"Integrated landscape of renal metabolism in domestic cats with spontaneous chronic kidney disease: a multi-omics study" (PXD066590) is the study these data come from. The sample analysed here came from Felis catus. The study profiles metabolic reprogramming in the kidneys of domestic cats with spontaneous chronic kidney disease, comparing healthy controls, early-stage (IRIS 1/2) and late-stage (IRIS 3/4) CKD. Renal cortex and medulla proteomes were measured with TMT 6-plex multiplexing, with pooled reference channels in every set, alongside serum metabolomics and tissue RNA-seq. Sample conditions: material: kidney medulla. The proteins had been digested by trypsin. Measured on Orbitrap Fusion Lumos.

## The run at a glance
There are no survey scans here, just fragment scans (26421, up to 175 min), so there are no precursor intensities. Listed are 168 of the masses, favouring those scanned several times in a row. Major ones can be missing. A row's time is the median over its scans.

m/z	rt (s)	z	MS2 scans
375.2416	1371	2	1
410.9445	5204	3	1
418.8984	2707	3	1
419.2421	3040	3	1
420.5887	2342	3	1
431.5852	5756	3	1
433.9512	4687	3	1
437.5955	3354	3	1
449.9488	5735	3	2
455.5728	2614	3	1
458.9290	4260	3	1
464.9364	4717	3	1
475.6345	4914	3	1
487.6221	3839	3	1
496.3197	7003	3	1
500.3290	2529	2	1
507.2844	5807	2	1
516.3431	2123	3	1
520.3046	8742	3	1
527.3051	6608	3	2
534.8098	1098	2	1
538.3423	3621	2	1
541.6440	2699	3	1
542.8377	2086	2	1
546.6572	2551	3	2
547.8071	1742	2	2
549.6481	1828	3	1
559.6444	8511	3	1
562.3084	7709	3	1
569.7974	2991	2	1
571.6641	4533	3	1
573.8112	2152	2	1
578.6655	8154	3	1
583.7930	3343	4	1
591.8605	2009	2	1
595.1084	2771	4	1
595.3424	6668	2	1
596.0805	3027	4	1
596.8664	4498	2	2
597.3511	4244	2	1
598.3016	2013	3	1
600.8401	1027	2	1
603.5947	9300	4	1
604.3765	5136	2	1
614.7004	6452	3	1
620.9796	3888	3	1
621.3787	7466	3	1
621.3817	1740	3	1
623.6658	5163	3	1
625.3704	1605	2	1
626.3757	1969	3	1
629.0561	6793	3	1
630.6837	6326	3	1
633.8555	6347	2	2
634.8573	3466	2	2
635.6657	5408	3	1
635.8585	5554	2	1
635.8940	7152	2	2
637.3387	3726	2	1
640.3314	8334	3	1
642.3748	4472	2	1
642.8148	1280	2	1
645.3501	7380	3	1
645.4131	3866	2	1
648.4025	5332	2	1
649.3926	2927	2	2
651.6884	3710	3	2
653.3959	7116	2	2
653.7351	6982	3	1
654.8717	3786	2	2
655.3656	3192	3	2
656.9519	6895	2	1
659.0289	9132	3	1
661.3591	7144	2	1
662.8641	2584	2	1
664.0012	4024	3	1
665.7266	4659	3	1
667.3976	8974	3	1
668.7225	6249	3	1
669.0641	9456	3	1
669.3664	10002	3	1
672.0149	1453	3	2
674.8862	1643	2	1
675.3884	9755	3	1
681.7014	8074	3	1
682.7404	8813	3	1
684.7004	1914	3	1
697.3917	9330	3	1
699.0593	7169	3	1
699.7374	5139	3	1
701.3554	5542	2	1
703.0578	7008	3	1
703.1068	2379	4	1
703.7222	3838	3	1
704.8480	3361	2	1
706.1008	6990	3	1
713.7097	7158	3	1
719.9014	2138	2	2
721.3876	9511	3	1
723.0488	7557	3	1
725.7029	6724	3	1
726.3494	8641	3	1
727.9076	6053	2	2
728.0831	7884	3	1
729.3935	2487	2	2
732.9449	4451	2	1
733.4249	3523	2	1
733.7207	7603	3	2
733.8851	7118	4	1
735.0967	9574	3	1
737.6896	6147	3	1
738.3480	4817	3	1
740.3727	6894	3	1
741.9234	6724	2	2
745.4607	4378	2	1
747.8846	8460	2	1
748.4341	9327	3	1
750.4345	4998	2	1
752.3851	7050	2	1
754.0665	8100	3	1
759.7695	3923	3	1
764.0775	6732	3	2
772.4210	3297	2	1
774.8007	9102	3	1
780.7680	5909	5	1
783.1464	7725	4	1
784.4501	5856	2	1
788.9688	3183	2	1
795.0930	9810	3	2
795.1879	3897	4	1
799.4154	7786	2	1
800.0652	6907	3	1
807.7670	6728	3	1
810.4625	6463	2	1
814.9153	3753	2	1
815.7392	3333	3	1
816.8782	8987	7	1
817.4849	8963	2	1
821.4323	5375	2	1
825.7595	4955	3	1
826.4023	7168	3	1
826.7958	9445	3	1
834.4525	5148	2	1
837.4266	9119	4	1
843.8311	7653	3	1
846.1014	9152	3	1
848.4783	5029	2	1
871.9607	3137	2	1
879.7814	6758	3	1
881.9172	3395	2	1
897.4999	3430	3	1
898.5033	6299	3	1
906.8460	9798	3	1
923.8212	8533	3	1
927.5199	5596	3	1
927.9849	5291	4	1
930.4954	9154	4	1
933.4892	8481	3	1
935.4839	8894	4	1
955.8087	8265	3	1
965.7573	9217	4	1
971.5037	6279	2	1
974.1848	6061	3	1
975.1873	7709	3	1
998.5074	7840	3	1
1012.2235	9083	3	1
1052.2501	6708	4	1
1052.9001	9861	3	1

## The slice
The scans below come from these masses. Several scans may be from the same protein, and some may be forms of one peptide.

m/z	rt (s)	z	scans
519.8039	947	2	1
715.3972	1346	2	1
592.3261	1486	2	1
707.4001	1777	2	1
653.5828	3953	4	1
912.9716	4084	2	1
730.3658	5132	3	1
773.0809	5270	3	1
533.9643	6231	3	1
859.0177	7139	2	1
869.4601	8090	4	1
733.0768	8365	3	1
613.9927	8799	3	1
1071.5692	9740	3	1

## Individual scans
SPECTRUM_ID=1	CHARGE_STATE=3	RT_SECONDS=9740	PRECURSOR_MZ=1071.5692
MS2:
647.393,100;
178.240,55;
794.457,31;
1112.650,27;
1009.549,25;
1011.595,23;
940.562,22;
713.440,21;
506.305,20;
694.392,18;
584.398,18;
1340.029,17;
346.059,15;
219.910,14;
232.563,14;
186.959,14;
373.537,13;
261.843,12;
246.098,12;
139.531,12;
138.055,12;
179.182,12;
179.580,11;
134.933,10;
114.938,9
Best match: [+229.1629]-LLQELNATQFNITDEIMSQFPSSK[+229.1629] (confidence 90%)
Peak annotations:
y4: 647.393
y5: 794.457
b8: 1112.650
y7: 1009.549
b7: 1011.595
b6: 940.562
b4: 713.440
b3: 584.398

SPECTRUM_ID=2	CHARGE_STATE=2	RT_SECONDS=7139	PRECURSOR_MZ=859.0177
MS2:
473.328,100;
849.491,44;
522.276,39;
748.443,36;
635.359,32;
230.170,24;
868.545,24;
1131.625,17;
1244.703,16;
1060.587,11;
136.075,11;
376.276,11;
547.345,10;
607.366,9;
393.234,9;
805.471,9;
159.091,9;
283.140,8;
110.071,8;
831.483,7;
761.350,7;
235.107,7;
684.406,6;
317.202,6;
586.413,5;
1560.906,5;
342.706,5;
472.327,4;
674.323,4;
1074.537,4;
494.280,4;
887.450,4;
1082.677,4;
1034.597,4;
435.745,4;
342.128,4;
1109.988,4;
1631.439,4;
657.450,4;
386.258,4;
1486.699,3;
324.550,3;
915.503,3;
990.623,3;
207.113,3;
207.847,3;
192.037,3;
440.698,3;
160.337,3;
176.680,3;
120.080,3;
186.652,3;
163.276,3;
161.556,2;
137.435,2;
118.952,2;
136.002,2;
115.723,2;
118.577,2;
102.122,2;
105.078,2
Best match: [+229.1629]-YEILTPNAIPK[+229.1629] (confidence 99%)
Peak annotations:
y2: 473.328
b5: 849.491
b2: 522.276
b4: 748.443
b3: 635.359
intact tag: 230.170
y6: 868.545
b8: 1131.625
b9: 1244.703
b7: 1060.587
immonium Y: 136.075
y1: 376.276
a3: 607.366
b1: 393.234
PNA internal: 283.140
b5-H2O: 831.483
y3: 586.413
a2: 494.280
y8: 1082.677
y4: 657.450

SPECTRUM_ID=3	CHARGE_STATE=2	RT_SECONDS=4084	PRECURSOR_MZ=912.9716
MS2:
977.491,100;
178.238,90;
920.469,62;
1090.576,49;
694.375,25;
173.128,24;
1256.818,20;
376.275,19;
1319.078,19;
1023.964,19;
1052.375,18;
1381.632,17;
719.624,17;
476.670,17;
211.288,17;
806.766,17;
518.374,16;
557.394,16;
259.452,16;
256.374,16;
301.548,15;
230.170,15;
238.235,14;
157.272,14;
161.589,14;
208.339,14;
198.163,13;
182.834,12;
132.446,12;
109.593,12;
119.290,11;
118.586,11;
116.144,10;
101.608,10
Best match: unknown

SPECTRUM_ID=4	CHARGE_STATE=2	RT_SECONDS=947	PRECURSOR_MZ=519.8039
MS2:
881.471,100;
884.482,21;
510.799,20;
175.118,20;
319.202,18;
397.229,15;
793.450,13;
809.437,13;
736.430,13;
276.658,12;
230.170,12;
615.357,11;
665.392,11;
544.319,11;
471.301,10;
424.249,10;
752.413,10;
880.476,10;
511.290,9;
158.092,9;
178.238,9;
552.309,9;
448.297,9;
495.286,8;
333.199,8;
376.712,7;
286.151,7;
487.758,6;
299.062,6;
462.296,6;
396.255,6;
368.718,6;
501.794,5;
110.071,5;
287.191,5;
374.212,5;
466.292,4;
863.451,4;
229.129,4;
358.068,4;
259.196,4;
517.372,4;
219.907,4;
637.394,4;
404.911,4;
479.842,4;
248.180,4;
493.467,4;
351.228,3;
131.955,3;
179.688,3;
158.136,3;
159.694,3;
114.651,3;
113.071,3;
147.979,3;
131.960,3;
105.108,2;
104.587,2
Best match: [+229.1629]-GHAGLAGAR (confidence 99%)
Peak annotations:
prec-H2O^2: 510.799
y1: 175.118
b7^2: 397.229
b7: 793.450
b6: 736.430
b4^2: 276.658
intact tag: 230.170
y7: 615.357
b5: 665.392
y6: 544.319
b2: 424.249
y8: 752.413
prec-NH3^2: 511.290
y1-NH3: 158.092
b4: 552.309
b3: 495.286
b5^2: 333.199
y8^2: 376.712
y3-NH3: 286.151
a2: 396.255
b6^2: 368.718
immonium H: 110.071
b1: 287.191
y4: 374.212
y2-NH3: 229.129
a1: 259.196
a5: 637.394

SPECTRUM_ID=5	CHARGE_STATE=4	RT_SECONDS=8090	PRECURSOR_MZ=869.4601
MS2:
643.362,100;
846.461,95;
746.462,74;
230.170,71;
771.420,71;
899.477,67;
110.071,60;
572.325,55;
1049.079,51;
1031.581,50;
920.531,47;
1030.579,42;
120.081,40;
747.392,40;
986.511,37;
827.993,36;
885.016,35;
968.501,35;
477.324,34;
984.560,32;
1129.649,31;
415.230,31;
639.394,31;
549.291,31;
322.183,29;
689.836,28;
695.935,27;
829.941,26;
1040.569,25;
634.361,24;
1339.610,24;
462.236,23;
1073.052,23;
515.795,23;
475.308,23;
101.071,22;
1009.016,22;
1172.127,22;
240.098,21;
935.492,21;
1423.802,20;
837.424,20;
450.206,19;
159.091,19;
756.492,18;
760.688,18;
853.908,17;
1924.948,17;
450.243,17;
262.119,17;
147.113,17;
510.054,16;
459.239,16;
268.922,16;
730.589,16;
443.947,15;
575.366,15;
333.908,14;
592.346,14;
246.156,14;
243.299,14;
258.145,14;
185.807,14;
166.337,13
Best match: [+229.1629]-DNLAQQSFNMEQANYTIQSLK[+229.1629]DTK[+229.1629] (confidence 99%)
Peak annotations:
b4: 643.362
y9^2: 746.462
intact tag: 230.170
b5: 771.420
b6: 899.477
b3: 572.325
y14^2: 1049.079
y12^2: 920.531
immonium F: 120.081
b7: 986.511
y10^2: 827.993
y11^2: 885.016
y21^3: 968.501
y2: 477.324
y13^2: 984.560
y7^2: 639.394
y8^2: 695.935
y14-NH3^2: 1040.569
y4^2: 475.308
immonium Q: 101.071
FN internal: 262.119
b2: 459.239
y6^2: 575.366
y3: 592.346

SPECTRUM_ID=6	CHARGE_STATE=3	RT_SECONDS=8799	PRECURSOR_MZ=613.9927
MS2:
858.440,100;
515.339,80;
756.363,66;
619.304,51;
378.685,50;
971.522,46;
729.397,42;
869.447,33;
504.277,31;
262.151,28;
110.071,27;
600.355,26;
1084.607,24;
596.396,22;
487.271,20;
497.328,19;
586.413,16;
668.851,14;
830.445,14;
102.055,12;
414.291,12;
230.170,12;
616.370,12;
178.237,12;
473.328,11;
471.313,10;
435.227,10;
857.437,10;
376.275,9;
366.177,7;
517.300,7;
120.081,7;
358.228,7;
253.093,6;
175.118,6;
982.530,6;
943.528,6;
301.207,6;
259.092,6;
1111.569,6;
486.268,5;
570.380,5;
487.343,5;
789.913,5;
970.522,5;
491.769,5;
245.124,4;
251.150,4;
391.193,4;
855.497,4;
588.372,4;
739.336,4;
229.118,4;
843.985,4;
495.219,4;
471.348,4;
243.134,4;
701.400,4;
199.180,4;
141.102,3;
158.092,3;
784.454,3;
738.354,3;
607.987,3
Best match: [+229.1629]-QELEEILHDLESR (confidence 99%)
Peak annotations:
b5: 858.440
y6: 756.363
y5: 619.304
y6^2: 378.685
b6: 971.522
b4: 729.397
y7: 869.447
y4: 504.277
y2: 262.151
immonium H: 110.071
b3: 600.355
b7: 1084.607
b2: 487.271
b9^2: 668.851
a5: 830.445
immonium E: 102.055
intact tag: 230.170
y7^2: 435.227
LHD internal: 366.177
b1: 358.228
HD internal: 253.093
y1: 175.118
y8: 982.530
a6: 943.528
EE internal: 259.092
y9: 1111.569
y4-H2O: 486.268
b11^2: 789.913
y8^2: 491.769
y2-NH3: 245.124
LH internal: 251.150
y3: 391.193
y6-NH3: 739.336
DL internal: 229.118
HDLE internal: 495.219
EL internal: 243.134
a4: 701.400
y1-NH3: 158.092
y6-H2O: 738.354
prec-H2O^3: 607.987

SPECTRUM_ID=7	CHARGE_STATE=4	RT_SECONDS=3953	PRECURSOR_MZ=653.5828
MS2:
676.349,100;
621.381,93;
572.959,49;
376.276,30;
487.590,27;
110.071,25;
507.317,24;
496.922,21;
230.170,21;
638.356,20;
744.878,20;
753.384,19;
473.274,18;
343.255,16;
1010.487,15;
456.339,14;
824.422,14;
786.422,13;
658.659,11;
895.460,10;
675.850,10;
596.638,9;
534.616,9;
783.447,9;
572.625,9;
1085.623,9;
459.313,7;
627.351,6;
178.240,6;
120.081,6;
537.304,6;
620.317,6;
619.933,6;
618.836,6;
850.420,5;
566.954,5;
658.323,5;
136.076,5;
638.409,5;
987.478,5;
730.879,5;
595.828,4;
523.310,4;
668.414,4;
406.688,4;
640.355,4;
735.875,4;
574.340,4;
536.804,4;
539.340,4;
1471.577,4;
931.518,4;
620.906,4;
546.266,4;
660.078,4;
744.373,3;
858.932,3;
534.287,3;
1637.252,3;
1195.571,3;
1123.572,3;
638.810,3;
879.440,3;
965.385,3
Best match: [+229.1629]-NK[+229.1629]EDQYDHLDAADMMK[+229.1629] (confidence 99%)
Peak annotations:
b7^2: 676.349
b10^3: 572.959
y1: 376.276
immonium H: 110.071
y2: 507.317
b8^3: 496.922
intact tag: 230.170
y3: 638.356
b8^2: 744.878
y4: 753.384
b4^2: 473.274
y7: 1010.487
y5: 824.422
b13^3: 658.659
y6: 895.460
b11^3: 596.638
b9^3: 534.616
b5^2: 537.304
b12^3: 620.317
b6^2: 618.836
b10-NH3^2: 850.420
immonium Y: 136.076
b13^2: 987.478
b8-H2O^2: 735.875
b10^2: 858.932
y8: 1123.572

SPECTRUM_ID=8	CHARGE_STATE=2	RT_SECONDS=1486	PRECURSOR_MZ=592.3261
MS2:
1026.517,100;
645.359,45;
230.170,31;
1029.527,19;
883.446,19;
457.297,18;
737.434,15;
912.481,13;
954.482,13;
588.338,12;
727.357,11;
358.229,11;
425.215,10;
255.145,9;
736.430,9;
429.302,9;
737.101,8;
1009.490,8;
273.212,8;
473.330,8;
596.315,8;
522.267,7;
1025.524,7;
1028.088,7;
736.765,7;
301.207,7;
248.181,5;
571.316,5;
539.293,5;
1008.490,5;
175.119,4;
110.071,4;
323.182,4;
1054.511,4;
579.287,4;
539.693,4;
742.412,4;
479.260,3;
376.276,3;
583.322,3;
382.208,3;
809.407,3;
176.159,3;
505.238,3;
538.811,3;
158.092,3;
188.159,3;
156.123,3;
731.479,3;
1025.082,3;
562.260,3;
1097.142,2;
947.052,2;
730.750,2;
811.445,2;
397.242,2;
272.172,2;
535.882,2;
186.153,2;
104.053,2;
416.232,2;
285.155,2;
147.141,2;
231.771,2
Best match: [+229.1629]-AGVMGPP[+15.9949]GPR (confidence 99%)
Peak annotations:
b5: 645.359
intact tag: 230.170
y9: 883.446
b3: 457.297
b8: 912.481
b4: 588.338
y7: 727.357
b2: 358.229
y4-NH3: 425.215
y2-NH3: 255.145
a3: 429.302
a1: 273.212
y6: 596.315
y5-NH3: 522.267
b1: 301.207
y5: 539.293
y1: 175.119
y6-NH3: 579.287
b6: 742.412
prec-H2O^2: 583.322
y1-NH3: 158.092
y2: 272.172
immonium M: 104.053

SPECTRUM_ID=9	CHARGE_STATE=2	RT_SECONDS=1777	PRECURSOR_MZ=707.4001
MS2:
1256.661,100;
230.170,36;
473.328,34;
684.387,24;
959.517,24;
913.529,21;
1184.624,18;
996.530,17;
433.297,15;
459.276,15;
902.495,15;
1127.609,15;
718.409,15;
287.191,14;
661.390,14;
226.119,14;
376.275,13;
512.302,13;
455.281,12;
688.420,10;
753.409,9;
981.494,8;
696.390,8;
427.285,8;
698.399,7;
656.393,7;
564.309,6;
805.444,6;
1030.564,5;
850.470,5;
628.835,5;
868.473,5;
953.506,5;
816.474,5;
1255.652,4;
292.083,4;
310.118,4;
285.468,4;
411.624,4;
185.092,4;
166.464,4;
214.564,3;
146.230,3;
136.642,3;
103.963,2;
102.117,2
Best match: [+229.1629]-GPAGPSGPMGK[+229.1629] (confidence 99%)
Peak annotations:
intact tag: 230.170
y8: 959.517
y2: 433.297
y7: 902.495
y10: 1127.609
y5: 718.409
b1: 287.191
y4: 661.390
PAG internal: 226.119
y1: 376.275
b4: 512.302
b3: 455.281
b7: 753.409
b9: 981.494
b6: 696.390
a3: 427.285
prec-H2O^2: 698.399
y10^2: 564.309
y6: 805.444
y9: 1030.564
b8: 850.470
a9: 953.506

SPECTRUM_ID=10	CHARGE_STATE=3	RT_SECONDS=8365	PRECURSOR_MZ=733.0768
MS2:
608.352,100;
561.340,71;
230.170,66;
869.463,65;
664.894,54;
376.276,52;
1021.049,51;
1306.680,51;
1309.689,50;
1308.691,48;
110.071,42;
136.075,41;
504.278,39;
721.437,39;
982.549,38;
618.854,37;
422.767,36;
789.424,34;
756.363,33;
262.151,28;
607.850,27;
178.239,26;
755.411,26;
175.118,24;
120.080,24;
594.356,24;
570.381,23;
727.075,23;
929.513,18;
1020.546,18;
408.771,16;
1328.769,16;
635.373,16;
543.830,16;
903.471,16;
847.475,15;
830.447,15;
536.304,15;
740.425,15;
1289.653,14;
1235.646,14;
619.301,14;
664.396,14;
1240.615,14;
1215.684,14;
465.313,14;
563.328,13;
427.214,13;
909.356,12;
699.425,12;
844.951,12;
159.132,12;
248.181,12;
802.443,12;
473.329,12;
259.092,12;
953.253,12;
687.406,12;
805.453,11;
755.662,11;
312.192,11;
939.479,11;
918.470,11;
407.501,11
Relative to scan 6, this peptide measures about 357.25 Da heavier. Shared peaks include scan 6's y1, y2, y4, y5 and y6. Shifted by that mass, divided by the ion's charge: that scan's b5 to 1215.684 (b6 here), b6 to 1328.769 (b7 here), b9^2 to 847.475 (b10^2 here).
Best match: [+229.1629]-K[+229.1629]QELEEILHDLESR (confidence 99%)
Peak annotations:
b6^2: 608.352
intact tag: 230.170
b7^2: 664.894
immonium H: 110.071
y4: 504.278
b8^2: 721.437
b3^2: 422.767
y6: 756.363
y2: 262.151
y1: 175.118
prec-H2O^3: 727.075
b7: 1328.769
b5^2: 543.830
b10^2: 847.475
y5: 619.301
y10: 1240.615
b6: 1215.684

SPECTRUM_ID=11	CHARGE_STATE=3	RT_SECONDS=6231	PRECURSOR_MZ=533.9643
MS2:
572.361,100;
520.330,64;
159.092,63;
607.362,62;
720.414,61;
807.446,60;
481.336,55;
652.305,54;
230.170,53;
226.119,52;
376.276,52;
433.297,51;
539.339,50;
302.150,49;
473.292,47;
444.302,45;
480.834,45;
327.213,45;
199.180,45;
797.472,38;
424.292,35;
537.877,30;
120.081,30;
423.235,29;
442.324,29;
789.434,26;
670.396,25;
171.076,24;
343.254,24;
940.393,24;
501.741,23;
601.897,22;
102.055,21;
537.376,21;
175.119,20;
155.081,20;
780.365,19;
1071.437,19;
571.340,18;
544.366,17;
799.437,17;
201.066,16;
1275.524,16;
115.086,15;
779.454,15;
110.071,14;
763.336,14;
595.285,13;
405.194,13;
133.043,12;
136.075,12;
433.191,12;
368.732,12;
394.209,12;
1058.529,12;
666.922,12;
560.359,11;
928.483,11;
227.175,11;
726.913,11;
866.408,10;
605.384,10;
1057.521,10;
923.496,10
Best match: [+229.1629]-LVYDSWSSGK[+229.1629] (confidence 99%)
Peak annotations:
y3: 520.330
immonium W: 159.092
y4: 607.362
b4: 720.414
b5: 807.446
intact tag: 230.170
y1: 376.276
y2: 433.297
b2: 442.324
b5-H2O: 789.434
b1: 343.254
a5: 779.454
immonium Y: 136.075
b3: 605.384

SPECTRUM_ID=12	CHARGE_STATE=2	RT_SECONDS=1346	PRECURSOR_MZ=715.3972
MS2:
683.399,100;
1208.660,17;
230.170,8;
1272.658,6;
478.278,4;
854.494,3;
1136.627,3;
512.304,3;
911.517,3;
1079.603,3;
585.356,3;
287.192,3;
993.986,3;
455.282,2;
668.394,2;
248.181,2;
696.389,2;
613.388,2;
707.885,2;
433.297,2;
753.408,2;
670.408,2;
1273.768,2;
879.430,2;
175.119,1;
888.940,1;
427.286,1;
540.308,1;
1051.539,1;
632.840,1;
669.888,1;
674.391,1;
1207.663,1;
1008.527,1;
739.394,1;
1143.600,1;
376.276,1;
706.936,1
Compared with scan 9, the neutral mass is about 15.99 Da heavier. Shared peaks include scan 9's b1, b3, b4, b6, b7, y1 and y2. Shifted by that mass: that scan's y10 to 1143.600.
Best match: [+229.1629]-GPAGPSGPM[+15.9949]GK[+229.1629] (confidence 90%)
Peak annotations:
prec-CH4SO^2: 683.399
intact tag: 230.170
y7-CH4SO: 854.494
b4: 512.304
y8-CH4SO: 911.517
y10-CH4SO: 1079.603
b1: 287.192
b3: 455.282
a6: 668.394
b6: 696.389
y4-CH4SO: 613.388
y2: 433.297
b7: 753.408
y5-CH4SO: 670.408
a3: 427.286
y10: 1143.600
y1: 376.276

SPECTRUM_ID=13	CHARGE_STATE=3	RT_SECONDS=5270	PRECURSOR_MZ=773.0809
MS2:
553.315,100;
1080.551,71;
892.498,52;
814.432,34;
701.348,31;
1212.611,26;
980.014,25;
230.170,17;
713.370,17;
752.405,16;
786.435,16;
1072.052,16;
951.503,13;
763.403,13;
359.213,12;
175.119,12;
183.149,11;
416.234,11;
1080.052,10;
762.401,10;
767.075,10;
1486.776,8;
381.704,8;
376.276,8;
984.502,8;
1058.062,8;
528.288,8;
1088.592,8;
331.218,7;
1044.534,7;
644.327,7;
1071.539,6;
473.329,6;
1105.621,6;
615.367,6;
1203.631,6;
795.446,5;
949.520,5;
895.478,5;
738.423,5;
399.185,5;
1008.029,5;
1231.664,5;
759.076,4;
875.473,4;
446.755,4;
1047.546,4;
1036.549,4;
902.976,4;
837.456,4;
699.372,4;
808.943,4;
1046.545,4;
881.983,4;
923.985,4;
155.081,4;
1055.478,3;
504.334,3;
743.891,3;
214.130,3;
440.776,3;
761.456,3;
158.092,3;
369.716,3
Best match: [+229.1629]-EGPMGLP[+15.9949]GIDGRPGPIGPAGAR (confidence 99%)
Peak annotations:
y12^2: 553.315
y10: 892.498
b6: 814.432
b5: 701.348
b10: 1212.611
y21^2: 980.014
intact tag: 230.170
b12^2: 713.370
y16^2: 752.405
a6: 786.435
b21^2: 1072.052
y20^2: 951.503
b1: 359.213
y1: 175.119
b2: 416.234
prec-H2O^3: 767.075
y16-NH3: 1486.776
b8: 984.502
y6: 528.288
y12-NH3: 1088.592
a1: 331.218
b4: 644.327
y12: 1105.621
y13-NH3: 1203.631
y9: 795.446
b16^2: 895.478
y8: 738.423
P[+15.9949]GID internal: 399.185
b19^2: 1008.029
y10-NH3: 875.473
y10^2: 446.755
b20^2: 1036.549
y19^2: 902.976
y18^2: 837.456
y17^2: 808.943
b17^2: 923.985
GP internal: 155.081
y16-NH3^2: 743.891
GR internal: 214.130
y1-NH3: 158.092
y8^2: 369.716

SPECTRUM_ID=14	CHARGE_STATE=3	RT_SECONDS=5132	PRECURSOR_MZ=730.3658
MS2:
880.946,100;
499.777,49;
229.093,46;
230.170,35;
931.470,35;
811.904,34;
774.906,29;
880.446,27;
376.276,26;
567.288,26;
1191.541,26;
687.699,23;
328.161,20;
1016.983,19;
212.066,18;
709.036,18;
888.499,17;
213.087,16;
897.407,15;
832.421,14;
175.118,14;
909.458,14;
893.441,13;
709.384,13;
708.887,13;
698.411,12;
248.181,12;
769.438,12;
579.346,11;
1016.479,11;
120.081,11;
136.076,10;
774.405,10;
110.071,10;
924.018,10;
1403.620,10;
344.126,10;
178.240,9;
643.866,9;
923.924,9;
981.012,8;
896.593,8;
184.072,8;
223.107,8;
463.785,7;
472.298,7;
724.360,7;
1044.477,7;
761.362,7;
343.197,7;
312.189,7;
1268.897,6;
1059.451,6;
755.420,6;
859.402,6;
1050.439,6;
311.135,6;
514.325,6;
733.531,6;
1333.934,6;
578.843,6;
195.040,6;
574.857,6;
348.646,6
Best match: [+229.1629]-LEASRPDFFSQDYQTR (confidence 99%)
Peak annotations:
b7^2: 499.777
intact tag: 230.170
b12^2: 811.904
y4: 567.288
y9: 1191.541
y7: 897.407
y1: 175.118
b13^2: 893.441
b5-NH3: 769.438
immonium F: 120.081
immonium Y: 136.076
y11: 1403.620
y15^2: 923.924
b2: 472.298
prec-H2O^3: 724.360
y8: 1044.477
y14^2: 859.402

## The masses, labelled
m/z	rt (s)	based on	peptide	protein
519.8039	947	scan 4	[+229.1629]-GHAGLAGAR	COL1A2
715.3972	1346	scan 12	[+229.1629]-GPAGPSGPM[+15.9949]GK[+229.1629]	COL1A2
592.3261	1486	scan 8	[+229.1629]-AGVMGPP[+15.9949]GPR	COL1A2
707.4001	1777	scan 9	[+229.1629]-GPAGPSGPMGK[+229.1629]	COL1A2
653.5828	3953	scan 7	[+229.1629]-NK[+229.1629]EDQYDHLDAADMMK[+229.1629]	HSPA4
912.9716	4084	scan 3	unknown	-
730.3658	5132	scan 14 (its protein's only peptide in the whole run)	[+229.1629]-LEASRPDFFSQDYQTR	CIAO3 (rests on one peptide)
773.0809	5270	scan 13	[+229.1629]-EGPMGLP[+15.9949]GIDGRPGPIGPAGAR	COL1A2
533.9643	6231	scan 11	[+229.1629]-LVYDSWSSGK[+229.1629]	CRYM
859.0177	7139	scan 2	[+229.1629]-YEILTPNAIPK[+229.1629]	MYH10
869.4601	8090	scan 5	[+229.1629]-DNLAQQSFNMEQANYTIQSLK[+229.1629]DTK[+229.1629]	CHMP5
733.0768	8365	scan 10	[+229.1629]-K[+229.1629]QELEEILHDLESR	MYH10
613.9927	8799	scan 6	[+229.1629]-QELEEILHDLESR	MYH10
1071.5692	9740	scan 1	[+229.1629]-LLQELNATQFNITDEIMSQFPSSK[+229.1629]	SLC5A2

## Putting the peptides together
- Scans 2, 6 and 10: 3 peptides of Myosin heavy chain 10 (MYH10, A0ABI7Z1Y0). These scans cover residues 749-759 and 938-951 of its 2026 residues.
- Scans 4, 8, 9, 12 and 13: 4 peptides of Fibrillar collagen NC1 domain-containing protein (COL1A2, A0ABI7WFR3). These scans cover residues 415-424, 466-487, 512-520 and 1055-1065 of its 1367 residues.